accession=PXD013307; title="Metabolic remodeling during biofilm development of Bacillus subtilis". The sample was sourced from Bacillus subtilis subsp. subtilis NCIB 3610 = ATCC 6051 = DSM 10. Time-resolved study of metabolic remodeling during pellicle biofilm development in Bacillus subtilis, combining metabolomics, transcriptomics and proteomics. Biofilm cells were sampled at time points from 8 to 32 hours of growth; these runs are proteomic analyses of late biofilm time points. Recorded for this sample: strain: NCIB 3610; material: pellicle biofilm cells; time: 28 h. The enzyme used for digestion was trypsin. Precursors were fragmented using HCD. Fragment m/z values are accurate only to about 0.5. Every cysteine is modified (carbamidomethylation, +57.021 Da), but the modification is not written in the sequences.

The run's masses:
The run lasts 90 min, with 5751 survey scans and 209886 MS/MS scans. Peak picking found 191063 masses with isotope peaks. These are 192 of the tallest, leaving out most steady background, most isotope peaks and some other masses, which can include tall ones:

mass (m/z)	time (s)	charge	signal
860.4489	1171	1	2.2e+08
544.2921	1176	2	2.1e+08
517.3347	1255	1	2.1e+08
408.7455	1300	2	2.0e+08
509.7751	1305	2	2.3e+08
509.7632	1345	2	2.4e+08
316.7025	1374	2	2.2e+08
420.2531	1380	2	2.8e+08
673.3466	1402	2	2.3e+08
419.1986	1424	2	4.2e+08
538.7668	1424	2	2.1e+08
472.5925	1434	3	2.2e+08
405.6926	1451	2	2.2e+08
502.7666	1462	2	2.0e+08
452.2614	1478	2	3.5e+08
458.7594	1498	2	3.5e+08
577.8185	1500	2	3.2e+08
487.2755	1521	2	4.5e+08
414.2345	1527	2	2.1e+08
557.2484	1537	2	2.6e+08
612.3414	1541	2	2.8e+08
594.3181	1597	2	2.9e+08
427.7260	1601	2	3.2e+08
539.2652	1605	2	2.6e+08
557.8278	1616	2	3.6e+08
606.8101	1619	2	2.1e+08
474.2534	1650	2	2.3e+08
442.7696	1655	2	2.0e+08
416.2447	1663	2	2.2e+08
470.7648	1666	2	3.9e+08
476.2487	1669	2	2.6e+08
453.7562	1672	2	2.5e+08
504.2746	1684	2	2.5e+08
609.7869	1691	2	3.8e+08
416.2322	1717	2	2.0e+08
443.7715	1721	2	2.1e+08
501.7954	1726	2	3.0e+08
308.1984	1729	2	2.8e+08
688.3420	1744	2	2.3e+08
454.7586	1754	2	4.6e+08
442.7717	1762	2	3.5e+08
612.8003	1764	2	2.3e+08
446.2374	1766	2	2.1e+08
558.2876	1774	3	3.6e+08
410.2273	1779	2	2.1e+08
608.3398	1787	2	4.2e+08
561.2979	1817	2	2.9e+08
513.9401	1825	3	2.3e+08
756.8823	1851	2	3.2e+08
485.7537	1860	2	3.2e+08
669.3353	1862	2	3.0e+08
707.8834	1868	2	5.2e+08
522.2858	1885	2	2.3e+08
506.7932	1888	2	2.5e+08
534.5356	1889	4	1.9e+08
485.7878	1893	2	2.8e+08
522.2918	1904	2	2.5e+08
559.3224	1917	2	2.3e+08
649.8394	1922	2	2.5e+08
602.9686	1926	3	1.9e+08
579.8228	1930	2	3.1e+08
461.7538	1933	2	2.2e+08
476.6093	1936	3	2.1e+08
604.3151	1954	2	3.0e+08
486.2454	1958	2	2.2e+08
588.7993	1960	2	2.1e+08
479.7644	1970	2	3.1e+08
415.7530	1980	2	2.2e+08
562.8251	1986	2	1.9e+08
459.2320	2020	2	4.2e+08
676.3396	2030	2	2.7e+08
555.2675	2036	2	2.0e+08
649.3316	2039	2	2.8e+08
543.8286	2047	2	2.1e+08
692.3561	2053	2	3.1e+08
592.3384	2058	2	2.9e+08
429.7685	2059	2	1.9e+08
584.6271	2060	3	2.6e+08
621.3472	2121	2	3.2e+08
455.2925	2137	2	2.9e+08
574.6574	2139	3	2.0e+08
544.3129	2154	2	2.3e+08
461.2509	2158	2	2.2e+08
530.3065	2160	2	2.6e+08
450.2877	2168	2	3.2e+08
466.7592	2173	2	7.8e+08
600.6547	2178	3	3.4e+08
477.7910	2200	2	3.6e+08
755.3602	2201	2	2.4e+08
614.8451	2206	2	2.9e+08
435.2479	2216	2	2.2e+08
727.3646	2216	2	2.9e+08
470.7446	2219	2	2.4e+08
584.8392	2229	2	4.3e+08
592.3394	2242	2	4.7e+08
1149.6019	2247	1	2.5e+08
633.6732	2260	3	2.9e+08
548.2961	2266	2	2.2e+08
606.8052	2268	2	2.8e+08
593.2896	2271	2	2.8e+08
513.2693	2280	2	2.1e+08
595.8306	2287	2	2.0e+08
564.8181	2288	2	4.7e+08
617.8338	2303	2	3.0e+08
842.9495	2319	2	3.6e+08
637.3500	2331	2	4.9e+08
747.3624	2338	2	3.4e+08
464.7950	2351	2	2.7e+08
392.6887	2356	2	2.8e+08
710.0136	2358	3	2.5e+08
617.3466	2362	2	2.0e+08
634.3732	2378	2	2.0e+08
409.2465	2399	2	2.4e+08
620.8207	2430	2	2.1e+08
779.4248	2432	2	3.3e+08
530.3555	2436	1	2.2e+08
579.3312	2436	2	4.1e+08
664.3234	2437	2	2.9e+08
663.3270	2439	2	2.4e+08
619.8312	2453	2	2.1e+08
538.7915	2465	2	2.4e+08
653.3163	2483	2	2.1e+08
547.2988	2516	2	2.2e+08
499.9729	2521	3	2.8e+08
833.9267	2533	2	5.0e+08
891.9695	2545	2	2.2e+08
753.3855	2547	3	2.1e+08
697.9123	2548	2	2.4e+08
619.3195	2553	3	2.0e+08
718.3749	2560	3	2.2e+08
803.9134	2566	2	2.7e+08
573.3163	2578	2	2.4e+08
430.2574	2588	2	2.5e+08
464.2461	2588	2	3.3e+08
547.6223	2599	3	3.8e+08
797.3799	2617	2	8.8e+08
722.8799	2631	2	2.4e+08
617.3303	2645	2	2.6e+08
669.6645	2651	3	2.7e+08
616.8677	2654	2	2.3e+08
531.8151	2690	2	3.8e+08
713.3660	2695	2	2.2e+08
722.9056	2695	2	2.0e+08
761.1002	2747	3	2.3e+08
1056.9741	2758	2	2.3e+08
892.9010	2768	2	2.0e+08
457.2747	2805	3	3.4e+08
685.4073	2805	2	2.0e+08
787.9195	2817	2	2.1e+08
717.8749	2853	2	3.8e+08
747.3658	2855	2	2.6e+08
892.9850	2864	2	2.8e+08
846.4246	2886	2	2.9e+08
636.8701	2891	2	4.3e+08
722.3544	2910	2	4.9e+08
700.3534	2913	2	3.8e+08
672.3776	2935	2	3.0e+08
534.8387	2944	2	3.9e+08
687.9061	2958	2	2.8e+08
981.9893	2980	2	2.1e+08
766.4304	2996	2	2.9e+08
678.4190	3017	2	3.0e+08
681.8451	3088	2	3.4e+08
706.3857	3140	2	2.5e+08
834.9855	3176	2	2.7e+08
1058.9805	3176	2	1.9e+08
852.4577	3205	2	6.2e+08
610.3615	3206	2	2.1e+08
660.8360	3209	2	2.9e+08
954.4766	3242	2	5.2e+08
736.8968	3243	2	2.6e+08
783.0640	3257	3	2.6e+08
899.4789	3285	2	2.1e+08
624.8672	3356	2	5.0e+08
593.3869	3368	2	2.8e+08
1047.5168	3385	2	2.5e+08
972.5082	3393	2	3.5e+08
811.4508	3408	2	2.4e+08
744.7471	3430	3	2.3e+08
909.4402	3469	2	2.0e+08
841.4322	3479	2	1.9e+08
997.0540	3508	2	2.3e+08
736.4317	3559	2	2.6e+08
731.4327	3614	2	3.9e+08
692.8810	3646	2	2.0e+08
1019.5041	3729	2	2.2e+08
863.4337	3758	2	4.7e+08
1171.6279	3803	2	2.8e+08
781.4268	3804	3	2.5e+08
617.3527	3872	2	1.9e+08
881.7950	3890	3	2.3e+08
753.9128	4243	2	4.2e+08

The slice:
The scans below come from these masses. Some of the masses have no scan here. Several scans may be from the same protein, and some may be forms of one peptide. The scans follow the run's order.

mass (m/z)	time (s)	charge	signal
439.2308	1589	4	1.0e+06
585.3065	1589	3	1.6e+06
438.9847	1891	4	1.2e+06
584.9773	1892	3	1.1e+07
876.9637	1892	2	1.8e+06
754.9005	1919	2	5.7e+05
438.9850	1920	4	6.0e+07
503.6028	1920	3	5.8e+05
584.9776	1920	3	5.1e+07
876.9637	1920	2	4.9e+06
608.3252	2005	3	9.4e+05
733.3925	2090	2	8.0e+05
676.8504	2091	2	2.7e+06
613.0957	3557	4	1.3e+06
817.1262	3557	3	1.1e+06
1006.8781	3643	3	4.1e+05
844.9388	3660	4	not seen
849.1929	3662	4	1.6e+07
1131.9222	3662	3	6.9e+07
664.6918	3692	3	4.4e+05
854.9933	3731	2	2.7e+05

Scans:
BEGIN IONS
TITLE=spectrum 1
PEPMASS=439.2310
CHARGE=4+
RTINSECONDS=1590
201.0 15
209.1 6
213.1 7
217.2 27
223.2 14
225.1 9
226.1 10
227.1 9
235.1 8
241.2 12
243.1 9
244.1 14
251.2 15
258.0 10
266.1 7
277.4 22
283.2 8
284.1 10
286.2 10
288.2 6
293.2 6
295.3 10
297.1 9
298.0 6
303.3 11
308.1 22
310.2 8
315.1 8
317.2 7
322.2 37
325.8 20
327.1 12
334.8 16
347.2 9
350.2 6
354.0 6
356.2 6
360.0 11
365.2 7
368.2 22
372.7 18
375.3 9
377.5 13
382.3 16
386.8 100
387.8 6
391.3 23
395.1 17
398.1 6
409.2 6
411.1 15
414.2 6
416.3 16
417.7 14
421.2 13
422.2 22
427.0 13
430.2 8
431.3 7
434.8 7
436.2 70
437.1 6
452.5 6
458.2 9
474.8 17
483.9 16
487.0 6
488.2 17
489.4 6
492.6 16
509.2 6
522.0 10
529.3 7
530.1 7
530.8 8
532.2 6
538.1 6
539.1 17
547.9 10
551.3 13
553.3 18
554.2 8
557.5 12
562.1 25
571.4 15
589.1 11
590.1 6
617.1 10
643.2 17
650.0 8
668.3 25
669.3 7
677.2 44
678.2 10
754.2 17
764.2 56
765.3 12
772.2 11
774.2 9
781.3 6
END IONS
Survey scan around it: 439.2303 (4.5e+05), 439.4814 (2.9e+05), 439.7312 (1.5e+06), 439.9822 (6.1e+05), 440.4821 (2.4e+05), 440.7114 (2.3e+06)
Peptide: MIDGATAQNALN[Deamidated]HIKR
ID confidence: very strong, 98%
From: Dihydrolipoyllysine-residue acetyltransferase component of pyruvate dehydrogenase complex (pdhC, P21883)
Annotation:
- 668.3: y5
- 553.3: y4
- 488.2: b5
- 483.9: y8 2+
- 416.3: y3
- 303.3: y2
- 360.0: b3
- 589.1: b6
- 547.9: y9 2+
- 554.2: y4 iso1
- 489.4: b5 iso1

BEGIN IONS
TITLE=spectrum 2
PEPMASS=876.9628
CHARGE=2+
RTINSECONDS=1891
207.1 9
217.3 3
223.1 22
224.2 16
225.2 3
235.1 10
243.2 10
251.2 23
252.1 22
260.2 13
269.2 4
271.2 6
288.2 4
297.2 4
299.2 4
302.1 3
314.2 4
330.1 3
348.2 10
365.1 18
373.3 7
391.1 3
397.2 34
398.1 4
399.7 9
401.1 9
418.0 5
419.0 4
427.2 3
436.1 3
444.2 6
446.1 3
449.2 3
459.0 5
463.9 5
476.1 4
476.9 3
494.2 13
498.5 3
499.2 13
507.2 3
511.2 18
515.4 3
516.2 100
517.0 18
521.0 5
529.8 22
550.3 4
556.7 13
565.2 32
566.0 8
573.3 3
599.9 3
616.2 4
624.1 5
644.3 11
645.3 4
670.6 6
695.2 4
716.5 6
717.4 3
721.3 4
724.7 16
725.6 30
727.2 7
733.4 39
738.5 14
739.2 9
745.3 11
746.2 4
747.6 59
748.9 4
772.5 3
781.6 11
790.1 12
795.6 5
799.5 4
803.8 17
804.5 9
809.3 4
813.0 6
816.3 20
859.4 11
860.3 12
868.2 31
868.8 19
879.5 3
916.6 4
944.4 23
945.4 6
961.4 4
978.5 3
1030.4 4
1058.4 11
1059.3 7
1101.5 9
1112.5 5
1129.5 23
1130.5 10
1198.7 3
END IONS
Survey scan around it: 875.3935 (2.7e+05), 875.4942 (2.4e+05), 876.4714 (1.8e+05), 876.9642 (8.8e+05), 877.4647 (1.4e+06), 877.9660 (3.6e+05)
Peptide: RMIDGATAQNALNHIK
ID confidence: very strong, 99%
From: Dihydrolipoyllysine-residue acetyltransferase component of pyruvate dehydrogenase complex (pdhC, P21883)
Annotation:
- 516.2: b4
- 747.6: b14 2+
- 733.4: y14 2+
- 397.2: y3
- 565.2: b11 2+
- 868.2: p-H2O 2+
- 1129.5: b11
- 944.4: b9
- 529.8: b10 2+
- 816.3: b8
- 511.2: y4
- 517.0: b4 iso1
- 499.2: b4-NH3
- 260.2: y2
- 494.2: y4-NH3
- 644.3: b6
- 745.3: b7
- 1058.4: b10
- 243.2: y2-NH3
- 1130.5: b11 iso1
- 1101.5: a11
- 401.1: b3
- 1059.3: b10 iso1
- 373.3: a3
- 271.2: b2-NH3
- 945.4: b9 iso1
- 1112.5: b11-NH3
- 645.3: b6 iso1
- 288.2: b2
- 398.1: y3 iso1
- 809.3: y7
- 746.2: b7 iso1
- 616.2: a6
- 573.3: b5

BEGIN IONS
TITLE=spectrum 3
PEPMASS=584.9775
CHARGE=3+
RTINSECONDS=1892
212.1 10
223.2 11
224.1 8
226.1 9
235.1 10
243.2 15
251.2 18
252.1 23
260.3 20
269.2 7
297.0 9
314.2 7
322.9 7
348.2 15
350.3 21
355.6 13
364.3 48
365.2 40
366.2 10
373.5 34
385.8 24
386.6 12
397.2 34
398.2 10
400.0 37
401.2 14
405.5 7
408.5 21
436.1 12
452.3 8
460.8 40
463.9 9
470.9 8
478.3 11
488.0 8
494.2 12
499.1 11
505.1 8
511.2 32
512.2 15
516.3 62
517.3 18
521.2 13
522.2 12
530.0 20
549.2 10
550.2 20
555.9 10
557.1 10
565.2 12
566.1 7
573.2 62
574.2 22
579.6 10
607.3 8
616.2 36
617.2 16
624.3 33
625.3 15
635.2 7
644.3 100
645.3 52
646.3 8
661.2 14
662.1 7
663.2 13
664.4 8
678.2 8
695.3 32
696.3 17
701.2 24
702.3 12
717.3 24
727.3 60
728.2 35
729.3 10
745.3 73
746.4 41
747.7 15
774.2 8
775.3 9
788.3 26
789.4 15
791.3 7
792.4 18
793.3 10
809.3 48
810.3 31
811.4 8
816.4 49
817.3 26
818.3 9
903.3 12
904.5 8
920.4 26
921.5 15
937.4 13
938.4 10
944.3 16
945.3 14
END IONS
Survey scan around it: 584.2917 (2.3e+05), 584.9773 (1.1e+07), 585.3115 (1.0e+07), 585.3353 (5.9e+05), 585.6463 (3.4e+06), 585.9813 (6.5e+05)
The same neutral mass as scan 2, at another charge and at about the same time. Recurring here: that scan's b5, b6, b7, b8, b11 2+, y3, y4 and y7.
Peptide: RMIDGATAQNALNHIK
ID confidence: very strong, 99%
From: Dihydrolipoyllysine-residue acetyltransferase component of pyruvate dehydrogenase complex (pdhC, P21883)
Annotation:
- 644.3: b6
- 745.3: b7
- 516.3: b4
- 573.2: b5
- 727.3: b7-H2O
- 645.3: b6 iso1
- 816.4: b8
- 809.3: y7
- 746.4: b7 iso1
- 728.2: b7-H2O iso1
- 397.2: y3
- 624.3: y5
- 695.3: y6
- 511.2: y4
- 810.3: y7 iso1
- 817.3: b8 iso1
- 574.2: b5 iso1
- 517.3: b4 iso1
- 792.4: y7-NH3
- 696.3: y6 iso1
- 625.3: y5 iso1
- 243.2: y2-NH3
- 937.4: y8
- 494.2: y4-NH3
- 565.2: b11 2+
- 499.1: b4-NH3
- 938.4: y8 iso1
- 398.2: y3 iso1
- 793.3: y7-NH3 iso1
- 607.3: y5-NH3
- 322.9: b6 2+
- 791.3: y7-H2O

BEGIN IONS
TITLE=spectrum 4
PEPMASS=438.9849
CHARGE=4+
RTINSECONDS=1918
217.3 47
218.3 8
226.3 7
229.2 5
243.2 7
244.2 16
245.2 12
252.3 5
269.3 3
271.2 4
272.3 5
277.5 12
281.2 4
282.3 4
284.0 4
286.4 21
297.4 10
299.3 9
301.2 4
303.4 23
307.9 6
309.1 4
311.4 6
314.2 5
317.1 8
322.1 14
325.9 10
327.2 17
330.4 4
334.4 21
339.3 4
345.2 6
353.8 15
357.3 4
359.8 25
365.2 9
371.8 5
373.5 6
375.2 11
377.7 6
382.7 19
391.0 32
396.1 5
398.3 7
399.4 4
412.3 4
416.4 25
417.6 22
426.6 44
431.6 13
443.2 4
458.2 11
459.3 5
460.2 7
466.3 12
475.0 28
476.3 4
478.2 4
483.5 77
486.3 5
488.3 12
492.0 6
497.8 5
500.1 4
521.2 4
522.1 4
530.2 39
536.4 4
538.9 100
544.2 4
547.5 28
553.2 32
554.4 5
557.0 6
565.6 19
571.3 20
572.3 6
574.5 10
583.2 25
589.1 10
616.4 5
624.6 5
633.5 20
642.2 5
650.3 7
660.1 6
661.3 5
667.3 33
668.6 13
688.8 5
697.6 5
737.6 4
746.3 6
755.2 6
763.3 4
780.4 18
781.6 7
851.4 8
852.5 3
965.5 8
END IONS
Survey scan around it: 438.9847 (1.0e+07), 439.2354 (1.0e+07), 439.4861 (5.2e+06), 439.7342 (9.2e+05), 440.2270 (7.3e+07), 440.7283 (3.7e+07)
Compared with scan 1, the neutral mass is about 0.98 Da lighter. The peaks in common include scan 1's b5, b6, y3, y4, y8 2+ and y9 2+.
Peptide: MIDGATAQNALNHIKR
ID confidence: very strong, 99%
From: Dihydrolipoyllysine-residue acetyltransferase component of pyruvate dehydrogenase complex (pdhC, P21883)
Annotation:
- 483.5: y8 2+
- 426.6: y7 2+
- 667.3: y5
- 391.0: y6 2+
- 553.2: y4
- 547.5: y9 2+
- 416.4: y3
- 583.2: y10 2+
- 571.3: b6-H2O
- 633.5: y11 2+
- 780.4: y6
- 488.3: b5
- 589.1: b6
- 851.4: y7
- 965.5: y8
- 781.6: y6 iso1
- 572.3: b6-H2O iso1
- 554.4: y4 iso1
- 852.5: y7 iso1

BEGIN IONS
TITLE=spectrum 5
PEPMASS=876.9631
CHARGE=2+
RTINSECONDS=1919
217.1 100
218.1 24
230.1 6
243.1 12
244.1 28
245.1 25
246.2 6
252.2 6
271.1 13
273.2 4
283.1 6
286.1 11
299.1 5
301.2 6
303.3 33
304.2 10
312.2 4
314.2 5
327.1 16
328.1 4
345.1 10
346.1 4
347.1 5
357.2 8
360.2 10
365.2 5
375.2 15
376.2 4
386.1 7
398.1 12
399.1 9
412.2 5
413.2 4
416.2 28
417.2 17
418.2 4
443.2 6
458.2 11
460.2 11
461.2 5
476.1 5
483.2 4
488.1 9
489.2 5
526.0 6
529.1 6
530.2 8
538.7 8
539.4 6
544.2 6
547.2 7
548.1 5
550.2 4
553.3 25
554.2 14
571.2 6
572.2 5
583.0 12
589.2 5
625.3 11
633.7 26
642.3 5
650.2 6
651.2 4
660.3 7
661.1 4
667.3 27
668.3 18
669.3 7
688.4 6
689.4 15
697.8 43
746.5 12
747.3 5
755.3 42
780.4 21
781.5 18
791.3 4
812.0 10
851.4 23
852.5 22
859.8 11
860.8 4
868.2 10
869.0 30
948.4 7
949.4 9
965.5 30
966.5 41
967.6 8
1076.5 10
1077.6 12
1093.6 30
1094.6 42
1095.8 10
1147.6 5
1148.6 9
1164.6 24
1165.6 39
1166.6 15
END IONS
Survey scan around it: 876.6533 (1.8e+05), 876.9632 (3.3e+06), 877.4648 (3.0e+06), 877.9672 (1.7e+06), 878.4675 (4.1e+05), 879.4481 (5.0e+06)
Same neutral mass as scan 4, in a different charge state and at about the same time. The peaks in common include scan 4's y4, y5, y6, y7, y8, y8 2+, y9 2+ and y10 2+.
Peptide: MIDGATAQNALNHIKR
ID confidence: very strong, 99%
From: Dihydrolipoyllysine-residue acetyltransferase component of pyruvate dehydrogenase complex (pdhC, P21883)
Annotation:
- 217.1: a2
- 697.8: y13 2+
- 755.3: y14 2+
- 303.3: y2
- 965.5: y8
- 1093.6: y9
- 416.2: y3
- 667.3: y5
- 245.1: b2
- 553.3: y4
- 1164.6: y10
- 851.4: y7
- 780.4: y6
- 583.0: y10 2+
- 286.1: y2-NH3
- 460.2: a5
- 360.2: b3
- 1076.5: y9-NH3
- 488.1: b5
- 547.2: y9 2+
- 660.3: b7
- 571.2: b6-H2O
- 589.2: b6
- 642.3: b7-H2O
- 1147.6: y10-NH3
- 483.2: y8 2+

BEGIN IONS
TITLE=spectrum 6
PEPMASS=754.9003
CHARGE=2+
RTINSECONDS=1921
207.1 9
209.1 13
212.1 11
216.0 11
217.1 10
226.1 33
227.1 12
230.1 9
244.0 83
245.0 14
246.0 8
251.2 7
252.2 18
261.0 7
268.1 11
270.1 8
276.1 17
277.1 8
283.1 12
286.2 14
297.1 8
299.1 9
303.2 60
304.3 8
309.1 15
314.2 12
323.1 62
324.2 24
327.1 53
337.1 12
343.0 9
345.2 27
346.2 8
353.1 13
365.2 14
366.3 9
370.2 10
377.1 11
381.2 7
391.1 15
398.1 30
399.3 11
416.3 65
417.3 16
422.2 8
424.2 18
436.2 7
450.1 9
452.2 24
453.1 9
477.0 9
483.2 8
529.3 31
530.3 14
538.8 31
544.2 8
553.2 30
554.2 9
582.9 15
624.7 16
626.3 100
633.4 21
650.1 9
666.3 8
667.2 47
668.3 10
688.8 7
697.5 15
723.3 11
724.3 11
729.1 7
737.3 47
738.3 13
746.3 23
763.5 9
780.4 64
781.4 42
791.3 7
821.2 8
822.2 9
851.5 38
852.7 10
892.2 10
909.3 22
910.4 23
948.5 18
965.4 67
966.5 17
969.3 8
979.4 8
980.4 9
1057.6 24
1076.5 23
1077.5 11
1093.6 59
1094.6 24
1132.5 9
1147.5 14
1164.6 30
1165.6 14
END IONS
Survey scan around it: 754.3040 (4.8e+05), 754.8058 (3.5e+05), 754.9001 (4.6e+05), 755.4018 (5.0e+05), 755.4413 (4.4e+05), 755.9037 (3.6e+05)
Relative to scan 4, this peptide measures about 244.12 Da lighter. The two peak together, so the shorter may have broken off the longer in the ion source. Recurring here: scan 4's y4, y5, y6, y7, y8, y10 2+ and y11 2+. Shifted by that mass: scan 4's b5 to 244.0 (b3 here), b6 to 345.2 (b4 here).
Peptide: DGATAQNALNHIKR
ID confidence: very strong, 99%
From: Dihydrolipoyllysine-residue acetyltransferase component of pyruvate dehydrogenase complex (pdhC, P21883)
Annotation:
- 244.0: b3
- 965.4: y8
- 416.3: y3 or b5
- 780.4: y6
- 303.2: y2
- 1093.6: y9
- 327.1: b4-H2O
- 667.2: y5
- 781.4: y6 iso1
- 851.5: y7
- 226.1: b3-H2O
- 553.2: y4
- 1164.6: y10
- 398.1: b5-H2O or y3-H2O
- 345.2: b4
- 1094.6: y9 iso1
- 1076.5: b11-NH3 or y9-NH3
- 633.4: y11 2+
- 966.5: y8 iso1
- 697.5: y13 2+
- 582.9: y10 2+
- 1165.6: y10 iso1
- 286.2: y2-NH3
- 216.0: a3
- 668.3: y5 iso1
- 852.7: y7 iso1
- 554.2: y4 iso1
- 544.2: b6
- 729.1: b8

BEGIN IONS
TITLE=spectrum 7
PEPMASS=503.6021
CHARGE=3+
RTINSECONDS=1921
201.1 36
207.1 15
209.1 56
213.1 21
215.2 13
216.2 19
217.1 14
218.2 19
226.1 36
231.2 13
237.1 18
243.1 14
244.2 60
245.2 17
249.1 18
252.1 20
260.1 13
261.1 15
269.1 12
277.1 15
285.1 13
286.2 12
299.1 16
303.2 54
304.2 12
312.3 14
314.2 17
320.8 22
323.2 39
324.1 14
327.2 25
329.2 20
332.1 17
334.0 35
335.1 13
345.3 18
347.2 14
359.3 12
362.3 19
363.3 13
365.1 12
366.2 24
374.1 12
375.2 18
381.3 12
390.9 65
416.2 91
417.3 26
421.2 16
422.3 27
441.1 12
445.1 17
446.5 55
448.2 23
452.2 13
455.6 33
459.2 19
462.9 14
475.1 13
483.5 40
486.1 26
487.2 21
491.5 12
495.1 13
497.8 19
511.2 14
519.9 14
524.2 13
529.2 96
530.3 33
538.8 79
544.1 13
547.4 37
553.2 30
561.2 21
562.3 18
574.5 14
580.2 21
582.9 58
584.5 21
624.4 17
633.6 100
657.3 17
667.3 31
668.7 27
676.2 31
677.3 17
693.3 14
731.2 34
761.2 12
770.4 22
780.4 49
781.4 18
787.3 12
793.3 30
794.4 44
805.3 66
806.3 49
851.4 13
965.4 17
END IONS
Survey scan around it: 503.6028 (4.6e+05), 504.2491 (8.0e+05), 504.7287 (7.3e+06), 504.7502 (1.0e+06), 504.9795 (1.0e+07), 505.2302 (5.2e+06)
The same neutral mass as scan 6, in a different charge state and at about the same time. Recurring here: that scan's y2, y4, y5, y6, y7, y8, y10 2+ and y11 2+.
Peptide: DGATAQNALNHIKR
ID confidence: very strong, 99%
From: Dihydrolipoyllysine-residue acetyltransferase component of pyruvate dehydrogenase complex (pdhC, P21883)
Annotation:
- 633.6: y11 2+
- 416.2: y3 or b5
- 390.9: y6 2+
- 244.2: b3
- 582.9: y10 2+
- 446.5: y12 3+
- 303.2: y2
- 780.4: y6
- 483.5: y8 2+
- 547.4: y9 2+ or b11 2+
- 667.3: y5
- 553.2: y4
- 497.8: p-H2O 3+
- 216.2: a3
- 781.4: y6 iso1
- 965.4: y8
- 544.1: b6
- 851.4: y7

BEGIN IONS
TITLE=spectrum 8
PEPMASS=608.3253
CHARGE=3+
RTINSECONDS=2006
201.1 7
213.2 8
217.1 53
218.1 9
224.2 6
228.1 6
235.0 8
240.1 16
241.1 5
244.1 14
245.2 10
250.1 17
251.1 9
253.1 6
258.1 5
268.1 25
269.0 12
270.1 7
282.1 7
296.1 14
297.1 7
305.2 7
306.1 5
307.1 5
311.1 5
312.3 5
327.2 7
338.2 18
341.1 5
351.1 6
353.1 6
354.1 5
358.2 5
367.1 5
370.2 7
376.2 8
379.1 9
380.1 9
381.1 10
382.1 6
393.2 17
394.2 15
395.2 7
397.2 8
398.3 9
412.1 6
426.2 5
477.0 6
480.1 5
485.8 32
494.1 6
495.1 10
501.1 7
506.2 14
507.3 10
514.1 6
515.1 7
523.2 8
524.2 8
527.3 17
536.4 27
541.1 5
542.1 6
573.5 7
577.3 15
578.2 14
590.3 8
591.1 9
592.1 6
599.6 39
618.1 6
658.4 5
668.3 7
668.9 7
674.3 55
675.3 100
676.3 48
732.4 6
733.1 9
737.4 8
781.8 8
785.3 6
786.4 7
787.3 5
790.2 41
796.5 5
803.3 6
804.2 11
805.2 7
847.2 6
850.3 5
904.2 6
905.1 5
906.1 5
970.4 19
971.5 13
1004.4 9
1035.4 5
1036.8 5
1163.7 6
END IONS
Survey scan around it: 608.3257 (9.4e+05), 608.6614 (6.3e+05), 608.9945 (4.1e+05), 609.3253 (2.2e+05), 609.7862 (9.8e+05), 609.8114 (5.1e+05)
Peptide: MIDGATAQNALNHIK[Butyryl]R
ID confidence: very weak, 35%
From: Dihydrolipoyllysine-residue acetyltransferase component of pyruvate dehydrogenase complex (pdhC, P21883), if the peptide is right
Annotation:
- 217.1: a2
- 790.2: y14 2+
- 527.3: y14 3+
- 737.4: y5
- 1163.7: y9
- 732.4: y13 2+

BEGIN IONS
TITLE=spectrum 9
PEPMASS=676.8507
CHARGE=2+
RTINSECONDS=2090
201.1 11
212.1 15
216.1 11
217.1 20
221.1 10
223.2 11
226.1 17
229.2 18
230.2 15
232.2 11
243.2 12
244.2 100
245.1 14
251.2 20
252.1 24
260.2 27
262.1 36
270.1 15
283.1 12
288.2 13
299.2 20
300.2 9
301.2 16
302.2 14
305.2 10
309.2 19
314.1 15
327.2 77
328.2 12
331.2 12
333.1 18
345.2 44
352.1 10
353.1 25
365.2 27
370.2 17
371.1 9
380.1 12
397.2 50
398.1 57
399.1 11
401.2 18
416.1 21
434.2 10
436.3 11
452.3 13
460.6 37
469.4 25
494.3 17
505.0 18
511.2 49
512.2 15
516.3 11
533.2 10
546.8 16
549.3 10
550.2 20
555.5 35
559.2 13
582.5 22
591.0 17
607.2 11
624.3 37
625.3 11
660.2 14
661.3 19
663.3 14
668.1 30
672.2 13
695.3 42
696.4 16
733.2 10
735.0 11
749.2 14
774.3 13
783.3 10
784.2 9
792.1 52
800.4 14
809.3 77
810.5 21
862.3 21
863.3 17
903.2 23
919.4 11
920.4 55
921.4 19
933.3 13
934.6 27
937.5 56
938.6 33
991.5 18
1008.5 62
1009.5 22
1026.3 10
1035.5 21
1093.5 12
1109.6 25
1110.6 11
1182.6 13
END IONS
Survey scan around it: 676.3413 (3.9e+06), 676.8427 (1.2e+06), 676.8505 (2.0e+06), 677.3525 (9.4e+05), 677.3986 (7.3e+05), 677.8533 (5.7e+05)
Relative to scan 7, the neutral mass is about 156.10 Da lighter. Recurring here: scan 7's b3. Shifted by that mass: scan 7's y4 to 397.2 (y3 here), y5 to 511.2 (y4 here), y6 to 624.3 (y5 here), y7 to 695.3 (y6 here), y8 to 809.3 (y7 here).
Peptide: DGATAQNALNHIK
ID confidence: very strong, 99%
From: Dihydrolipoyllysine-residue acetyltransferase component of pyruvate dehydrogenase complex (pdhC, P21883)
Annotation:
- 244.2: b3
- 327.2: b4-H2O
- 809.3: y7
- 1008.5: y9
- 398.1: b5-H2O
- 937.5: y8
- 397.2: y3
- 511.2: y4
- 345.2: b4
- 695.3: y6
- 624.3: y5
- 555.5: y10 2+
- 938.6: y8 iso1
- 260.2: y2
- 1109.6: y10
- 469.4: y8 2+
- 1009.5: y9 iso1
- 416.1: b5
- 810.5: y7 iso1
- 494.3: y4-NH3
- 226.1: b3-H2O
- 591.0: y11 2+
- 696.4: y6 iso1
- 512.2: y4 iso1
- 243.2: y2-NH3
- 1093.5: b11
- 625.3: y5 iso1
- 1110.6: y10 iso1
- 399.1: b5-H2O iso1
- 216.1: a3

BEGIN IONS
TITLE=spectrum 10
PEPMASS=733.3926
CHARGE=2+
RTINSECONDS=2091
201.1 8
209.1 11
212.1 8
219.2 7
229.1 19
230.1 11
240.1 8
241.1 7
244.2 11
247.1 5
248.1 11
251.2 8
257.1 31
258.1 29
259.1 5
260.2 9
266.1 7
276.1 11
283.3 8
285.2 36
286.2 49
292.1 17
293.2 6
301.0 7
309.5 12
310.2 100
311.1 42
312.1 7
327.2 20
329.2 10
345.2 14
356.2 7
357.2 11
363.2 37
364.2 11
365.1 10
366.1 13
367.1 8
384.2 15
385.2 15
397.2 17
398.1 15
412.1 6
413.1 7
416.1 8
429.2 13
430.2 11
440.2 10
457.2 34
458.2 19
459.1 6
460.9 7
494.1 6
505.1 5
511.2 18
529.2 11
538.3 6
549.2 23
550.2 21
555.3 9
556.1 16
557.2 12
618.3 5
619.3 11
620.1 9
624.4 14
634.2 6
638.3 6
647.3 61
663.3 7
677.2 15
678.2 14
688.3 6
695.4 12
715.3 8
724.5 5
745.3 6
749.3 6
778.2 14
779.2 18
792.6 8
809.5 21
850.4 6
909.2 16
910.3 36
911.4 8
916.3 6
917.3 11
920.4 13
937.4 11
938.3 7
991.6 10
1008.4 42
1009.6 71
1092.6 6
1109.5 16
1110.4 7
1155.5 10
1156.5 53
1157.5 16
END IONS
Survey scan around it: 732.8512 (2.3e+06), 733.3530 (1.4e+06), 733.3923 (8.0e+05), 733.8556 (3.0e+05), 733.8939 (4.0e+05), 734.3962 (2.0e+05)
Relative to scan 9, the neutral mass is about 113.08 Da heavier. The two peak together, so the shorter may have broken off the longer in the ion source. The peaks in common include scan 9's y3, y5, y6, y7, y8, y9, y10 and y10 2+. Shifted by that mass: scan 9's b3 to 357.2 (b4 here), b5 to 529.2 (b6 here).
Peptide: IDGATAQNALNHIK
ID confidence: very strong, 99%
From: Dihydrolipoyllysine-residue acetyltransferase component of pyruvate dehydrogenase complex (pdhC, P21883)
Annotation:
- 286.2: b3
- 1008.4: y9
- 809.5: y7
- 229.1: b2
- 511.2: y4 or b6-H2O
- 397.2: y3
- 1109.5: y10
- 624.4: y5
- 695.4: y6
- 937.4: y8
- 529.2: b6
- 619.3: y12 2+
- 357.2: b4
- 440.2: b5-H2O
- 329.2: a4
- 260.2: y2
- 555.3: y10 2+
- 201.1: a2
- 1110.4: y10 iso1
- 1092.6: y10-NH3
- 724.5: p-H2O 2+

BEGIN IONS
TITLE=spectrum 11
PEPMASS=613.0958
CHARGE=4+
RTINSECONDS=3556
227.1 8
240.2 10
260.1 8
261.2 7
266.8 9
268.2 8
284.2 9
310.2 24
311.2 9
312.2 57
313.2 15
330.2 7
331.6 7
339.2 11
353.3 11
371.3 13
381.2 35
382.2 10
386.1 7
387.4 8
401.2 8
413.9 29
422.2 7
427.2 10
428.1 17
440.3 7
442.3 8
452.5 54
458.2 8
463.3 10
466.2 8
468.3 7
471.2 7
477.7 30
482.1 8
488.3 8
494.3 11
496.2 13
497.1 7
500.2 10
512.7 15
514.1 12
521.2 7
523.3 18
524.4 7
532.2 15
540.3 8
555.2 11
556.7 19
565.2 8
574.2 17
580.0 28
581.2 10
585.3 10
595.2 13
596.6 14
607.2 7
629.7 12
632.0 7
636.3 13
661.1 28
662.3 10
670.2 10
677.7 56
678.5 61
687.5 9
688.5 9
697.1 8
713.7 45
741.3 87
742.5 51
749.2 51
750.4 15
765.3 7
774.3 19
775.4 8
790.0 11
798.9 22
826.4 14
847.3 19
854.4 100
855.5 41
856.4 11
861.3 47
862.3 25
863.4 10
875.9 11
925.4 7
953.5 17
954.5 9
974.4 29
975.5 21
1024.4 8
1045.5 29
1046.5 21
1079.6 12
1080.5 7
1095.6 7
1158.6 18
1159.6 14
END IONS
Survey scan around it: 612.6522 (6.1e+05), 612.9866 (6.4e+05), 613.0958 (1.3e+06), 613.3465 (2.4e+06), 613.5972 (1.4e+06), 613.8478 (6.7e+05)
Peptide: AIVRDGEIVAAPVLALSLSFDHR
ID confidence: very strong, 99%
From: Dihydrolipoyllysine-residue acetyltransferase component of pyruvate dehydrogenase complex (pdhC, P21883)
Annotation:
- 854.4: b8
- 741.3: b7
- 312.2: y2
- 677.7: y12 2+
- 452.5: y12 3+
- 749.2: y14 2+
- 861.3: y7
- 713.7: y13 2+
- 855.5: b8 iso1
- 1045.5: y9
- 974.4: y8
- 661.1: y5
- 862.3: y7 iso1
- 798.9: y15 2+
- 1046.5: y9 iso1
- 975.5: y8 iso1
- 774.3: y6
- 1158.6: y10
- 523.3: y9 2+
- 574.2: y4
- 953.5: b9
- 512.7: b10 2+
- 1159.6: y10 iso1
- 826.4: a8
- 595.2: b6-NH3
- 371.3: b7 2+
- 555.2: b5
- 662.3: y5 iso1
- 427.2: y3
- 954.5: b9 iso1
- 775.4: y6 iso1
- 1024.4: b10
- 925.4: a9
- 1095.6: b11
- 440.3: b4
- 422.2: b4-H2O

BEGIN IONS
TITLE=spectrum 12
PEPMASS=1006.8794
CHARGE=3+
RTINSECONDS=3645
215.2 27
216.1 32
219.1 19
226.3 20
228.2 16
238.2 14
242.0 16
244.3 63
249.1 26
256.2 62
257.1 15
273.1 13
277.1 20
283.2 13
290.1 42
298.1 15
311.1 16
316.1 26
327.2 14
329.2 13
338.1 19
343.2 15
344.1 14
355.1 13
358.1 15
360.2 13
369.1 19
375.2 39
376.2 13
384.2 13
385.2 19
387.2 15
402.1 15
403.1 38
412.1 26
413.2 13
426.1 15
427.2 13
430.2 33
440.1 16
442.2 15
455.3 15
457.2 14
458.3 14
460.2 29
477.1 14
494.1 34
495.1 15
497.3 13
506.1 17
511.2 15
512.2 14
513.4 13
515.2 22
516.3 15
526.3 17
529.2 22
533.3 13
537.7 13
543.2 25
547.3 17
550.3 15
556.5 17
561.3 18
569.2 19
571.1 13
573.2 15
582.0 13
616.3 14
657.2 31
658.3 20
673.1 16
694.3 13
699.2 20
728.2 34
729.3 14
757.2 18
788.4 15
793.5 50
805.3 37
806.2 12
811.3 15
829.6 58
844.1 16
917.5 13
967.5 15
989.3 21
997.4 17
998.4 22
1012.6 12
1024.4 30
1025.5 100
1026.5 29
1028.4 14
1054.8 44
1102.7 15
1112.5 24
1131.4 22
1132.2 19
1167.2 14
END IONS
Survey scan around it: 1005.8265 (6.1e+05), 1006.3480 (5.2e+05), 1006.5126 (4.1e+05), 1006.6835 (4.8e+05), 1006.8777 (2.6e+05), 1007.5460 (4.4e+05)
Peptide: TITNIGSAGGQWFTPVINHPEVAILGIGR
ID confidence: moderate, 65%
From: Dihydrolipoyllysine-residue acetyltransferase component of pyruvate dehydrogenase complex (pdhC, P21883), if the peptide is right
Annotation:
- 793.5: y15 2+
- 430.2: b4
- 215.2: b2
- 412.1: b4-H2O
- 316.1: b3
- 543.2: b5
- 515.2: y5
- 526.3: b5-NH3
- 298.1: b3-H2O
- 1102.7: y20 2+
- 402.1: y4
- 327.2: y3-H2O
- 384.2: y4-H2O

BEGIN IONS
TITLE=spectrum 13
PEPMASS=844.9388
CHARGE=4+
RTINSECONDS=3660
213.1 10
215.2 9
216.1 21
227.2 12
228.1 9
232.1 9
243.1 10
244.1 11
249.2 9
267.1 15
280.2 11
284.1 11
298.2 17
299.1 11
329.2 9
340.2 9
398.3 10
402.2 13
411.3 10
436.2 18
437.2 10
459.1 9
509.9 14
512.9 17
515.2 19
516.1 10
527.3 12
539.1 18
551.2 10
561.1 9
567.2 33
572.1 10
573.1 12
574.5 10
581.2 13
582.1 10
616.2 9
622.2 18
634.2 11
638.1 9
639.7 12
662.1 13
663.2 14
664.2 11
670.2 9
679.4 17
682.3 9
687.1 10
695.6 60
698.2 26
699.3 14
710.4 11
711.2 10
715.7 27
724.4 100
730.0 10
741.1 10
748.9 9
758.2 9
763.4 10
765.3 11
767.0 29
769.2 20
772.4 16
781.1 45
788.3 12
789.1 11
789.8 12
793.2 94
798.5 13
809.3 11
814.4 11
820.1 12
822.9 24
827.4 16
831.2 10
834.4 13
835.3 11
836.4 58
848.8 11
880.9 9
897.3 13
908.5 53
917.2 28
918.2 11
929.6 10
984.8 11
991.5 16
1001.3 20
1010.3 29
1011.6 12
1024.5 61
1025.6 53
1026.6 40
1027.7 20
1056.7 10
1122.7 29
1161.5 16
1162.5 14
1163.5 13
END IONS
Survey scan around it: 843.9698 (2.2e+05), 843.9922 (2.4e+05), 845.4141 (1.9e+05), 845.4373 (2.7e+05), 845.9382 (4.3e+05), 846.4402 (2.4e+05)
Peptide: GASCTITNIGSAGGQ[Ammonia-loss]WFTPVINHPEVAILGIGR
ID confidence: weak, 40%
Next best: GASCTITNIGSAGGQWFTPVIN[Ammonia-loss]HPEVAILGIGR - very weak, 20%; GASCTITN[Ammonia-loss]IGSAGGQWFTPVINHPEVAILGIGR - very weak, 15%
Same sequence; the site is what is uncertain.
From: Dihydrolipoyllysine-residue acetyltransferase component of pyruvate dehydrogenase complex (pdhC, P21883), if the peptide is right
Annotation (top candidate):
- 793.2: y15 2+
- 1024.5: y10
- 567.2: b12 2+
- 1122.7: y21 2+
- 1010.3: y18 2+
- 917.2: y17 2+
- 216.1: b3
- 515.2: y5
- 1161.5: y11
- 1162.5: y11 iso1
- 402.2: y4
- 798.5: y8
- 459.1: b5-H2O
- 232.1: y2

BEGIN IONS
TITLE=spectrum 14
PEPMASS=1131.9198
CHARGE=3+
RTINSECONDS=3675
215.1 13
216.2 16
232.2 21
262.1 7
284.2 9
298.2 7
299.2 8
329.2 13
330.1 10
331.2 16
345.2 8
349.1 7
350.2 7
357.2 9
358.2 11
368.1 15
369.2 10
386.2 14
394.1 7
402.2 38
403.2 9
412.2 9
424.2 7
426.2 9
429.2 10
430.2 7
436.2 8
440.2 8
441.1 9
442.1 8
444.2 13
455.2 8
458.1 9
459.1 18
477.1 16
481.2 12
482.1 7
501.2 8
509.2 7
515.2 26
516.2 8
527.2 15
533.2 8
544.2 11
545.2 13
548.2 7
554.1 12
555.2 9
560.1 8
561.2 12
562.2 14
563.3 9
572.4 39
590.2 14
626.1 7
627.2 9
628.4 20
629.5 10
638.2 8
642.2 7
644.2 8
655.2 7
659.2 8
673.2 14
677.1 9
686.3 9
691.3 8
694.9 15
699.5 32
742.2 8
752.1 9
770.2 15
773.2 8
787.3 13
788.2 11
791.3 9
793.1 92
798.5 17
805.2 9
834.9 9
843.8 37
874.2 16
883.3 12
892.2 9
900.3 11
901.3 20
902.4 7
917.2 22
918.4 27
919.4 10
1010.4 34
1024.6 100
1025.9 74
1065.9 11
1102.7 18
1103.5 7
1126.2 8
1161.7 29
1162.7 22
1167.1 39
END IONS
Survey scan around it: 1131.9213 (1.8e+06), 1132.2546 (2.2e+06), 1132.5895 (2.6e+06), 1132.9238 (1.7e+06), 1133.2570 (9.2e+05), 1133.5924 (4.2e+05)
Peptide: GASCTITNIGSAGGQWFTPVINHPEVAILGIGR
ID confidence: very strong, 99%
From: Dihydrolipoyllysine-residue acetyltransferase component of pyruvate dehydrogenase complex (pdhC, P21883)
Annotation:
- 1024.6: y10
- 793.1: y15 2+
- 1167.1: y22 2+
- 402.2: y4
- 843.8: y16 2+
- 1010.4: y18 2+
- 699.5: y7
- 1161.7: y11
- 918.4: b9
- 515.2: y5
- 917.2: y17 2+
- 1162.7: y11 iso1
- 232.2: y2
- 628.4: y6
- 1102.7: y20 2+
- 798.5: y8
- 477.1: b5
- 694.9: y13 2+
- 590.2: b6
- 562.2: a6
- 215.1: y2-NH3
- 787.3: b8-H2O
- 629.5: y6 iso1
- 919.4: b9 iso1
- 403.2: y4 iso1
- 805.2: b8
- 516.2: y5 iso1
- 691.3: b7
- 345.2: y3
- 350.2: y7 2+

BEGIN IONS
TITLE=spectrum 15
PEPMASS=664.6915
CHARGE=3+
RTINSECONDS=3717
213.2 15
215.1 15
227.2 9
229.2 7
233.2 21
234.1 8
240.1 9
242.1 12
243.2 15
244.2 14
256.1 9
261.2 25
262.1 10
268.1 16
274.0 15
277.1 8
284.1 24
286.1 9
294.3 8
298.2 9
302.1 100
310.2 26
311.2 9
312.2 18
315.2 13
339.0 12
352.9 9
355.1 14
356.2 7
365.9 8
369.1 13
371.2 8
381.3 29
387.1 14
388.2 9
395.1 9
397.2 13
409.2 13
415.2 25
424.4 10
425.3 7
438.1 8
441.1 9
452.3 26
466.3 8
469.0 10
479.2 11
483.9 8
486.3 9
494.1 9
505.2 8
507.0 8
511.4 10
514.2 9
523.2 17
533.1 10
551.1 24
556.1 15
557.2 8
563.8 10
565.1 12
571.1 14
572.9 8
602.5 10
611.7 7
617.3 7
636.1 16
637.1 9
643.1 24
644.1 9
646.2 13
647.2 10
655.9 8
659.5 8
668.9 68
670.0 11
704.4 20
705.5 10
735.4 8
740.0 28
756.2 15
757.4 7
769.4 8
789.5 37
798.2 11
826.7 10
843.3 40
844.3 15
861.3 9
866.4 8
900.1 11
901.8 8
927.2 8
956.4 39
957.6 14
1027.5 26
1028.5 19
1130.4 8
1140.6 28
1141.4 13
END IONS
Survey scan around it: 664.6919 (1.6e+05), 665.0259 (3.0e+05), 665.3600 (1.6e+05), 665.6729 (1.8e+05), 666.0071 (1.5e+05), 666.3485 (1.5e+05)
Peptide: unidentified

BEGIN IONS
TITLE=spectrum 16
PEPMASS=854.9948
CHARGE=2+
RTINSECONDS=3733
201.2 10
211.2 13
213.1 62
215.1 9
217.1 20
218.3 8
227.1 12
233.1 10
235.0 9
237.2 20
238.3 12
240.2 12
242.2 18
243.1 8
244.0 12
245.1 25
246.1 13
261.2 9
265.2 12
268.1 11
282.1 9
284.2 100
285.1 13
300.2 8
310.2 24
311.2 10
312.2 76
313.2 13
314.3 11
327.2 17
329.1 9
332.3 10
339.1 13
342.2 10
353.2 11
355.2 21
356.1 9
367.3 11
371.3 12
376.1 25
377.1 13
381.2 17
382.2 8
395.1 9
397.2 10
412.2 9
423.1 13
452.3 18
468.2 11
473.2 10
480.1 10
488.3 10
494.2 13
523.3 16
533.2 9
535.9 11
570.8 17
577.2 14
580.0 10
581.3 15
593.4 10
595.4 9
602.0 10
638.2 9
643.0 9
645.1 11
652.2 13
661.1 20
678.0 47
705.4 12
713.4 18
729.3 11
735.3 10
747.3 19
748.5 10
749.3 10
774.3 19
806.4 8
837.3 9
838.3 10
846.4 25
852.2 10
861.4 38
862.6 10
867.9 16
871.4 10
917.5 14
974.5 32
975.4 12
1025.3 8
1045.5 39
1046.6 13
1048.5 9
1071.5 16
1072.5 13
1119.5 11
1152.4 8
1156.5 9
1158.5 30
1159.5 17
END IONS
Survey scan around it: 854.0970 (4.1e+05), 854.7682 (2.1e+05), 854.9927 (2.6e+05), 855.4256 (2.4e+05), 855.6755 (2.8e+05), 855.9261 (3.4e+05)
Against scan 11, the neutral mass is about 740.38 Da lighter. The peaks in common include that scan's y2, y6, y7, y8, y9, y10 and y12 2+. Shifted by that mass: scan 11's b9 to 213.1 (b2 here), b10 to 284.2 (b3 here), b11 to 355.2 (b4 here).
Peptide: IVAAPVLALSLSFDHR
ID confidence: very strong, 99%
From: Dihydrolipoyllysine-residue acetyltransferase component of pyruvate dehydrogenase complex (pdhC, P21883)
Annotation:
- 284.2: b3
- 312.2: y2
- 213.1: b2
- 678.0: y12 2+
- 1045.5: y9
- 861.4: y7
- 974.5: y8
- 1158.5: y10
- 355.2: b4
- 774.3: y6
- 452.3: b5
- 1159.5: y10 iso1
- 327.2: a4
- 523.3: a6 or y9 2+
- 917.5: b10-H2O
- 1046.6: y9 iso1
- 975.4: y8 iso1

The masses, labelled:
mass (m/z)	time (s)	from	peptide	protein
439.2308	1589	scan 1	MIDGATAQNALN[Deamidated]HIKR	pdhC
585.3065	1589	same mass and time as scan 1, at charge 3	MIDGATAQNALN[Deamidated]HIKR	pdhC
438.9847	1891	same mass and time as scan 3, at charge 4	RMIDGATAQNALNHIK	pdhC
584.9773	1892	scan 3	RMIDGATAQNALNHIK	pdhC
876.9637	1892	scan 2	RMIDGATAQNALNHIK	pdhC
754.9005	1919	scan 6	DGATAQNALNHIKR	pdhC
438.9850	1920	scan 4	MIDGATAQNALNHIKR	pdhC
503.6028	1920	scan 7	DGATAQNALNHIKR	pdhC
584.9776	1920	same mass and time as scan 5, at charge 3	MIDGATAQNALNHIKR	pdhC
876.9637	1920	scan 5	MIDGATAQNALNHIKR	pdhC
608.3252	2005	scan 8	MIDGATAQNALNHIK[Butyryl]R (only a guess)	pdhC, if the peptide is right
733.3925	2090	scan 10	IDGATAQNALNHIK	pdhC
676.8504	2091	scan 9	DGATAQNALNHIK	pdhC
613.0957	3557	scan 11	AIVRDGEIVAAPVLALSLSFDHR	pdhC
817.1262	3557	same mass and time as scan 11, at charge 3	AIVRDGEIVAAPVLALSLSFDHR	pdhC
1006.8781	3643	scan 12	TITNIGSAGGQWFTPVINHPEVAILGIGR (uncertain)	pdhC, if the peptide is right
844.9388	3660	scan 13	GASCTITNIGSAGGQ[Ammonia-loss]WFTPVINHPEVAILGIGR (only a guess)	pdhC, if the peptide is right
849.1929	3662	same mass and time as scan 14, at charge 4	GASCTITNIGSAGGQWFTPVINHPEVAILGIGR	pdhC
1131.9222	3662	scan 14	GASCTITNIGSAGGQWFTPVINHPEVAILGIGR	pdhC
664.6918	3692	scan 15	unassigned	-
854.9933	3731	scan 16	IVAAPVLALSLSFDHR	pdhC

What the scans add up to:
- Scans 1, 2, 3, 4, 5, 6, 7, 9, 10, 11, 14 and 16: 8 peptides of Dihydrolipoyllysine-residue acetyltransferase component of pyruvate dehydrogenase complex (pdhC, P21883). These scans cover residues 355-387 and 392-430 of its 442 residues. Scans 8, 12 and 13 may belong here too.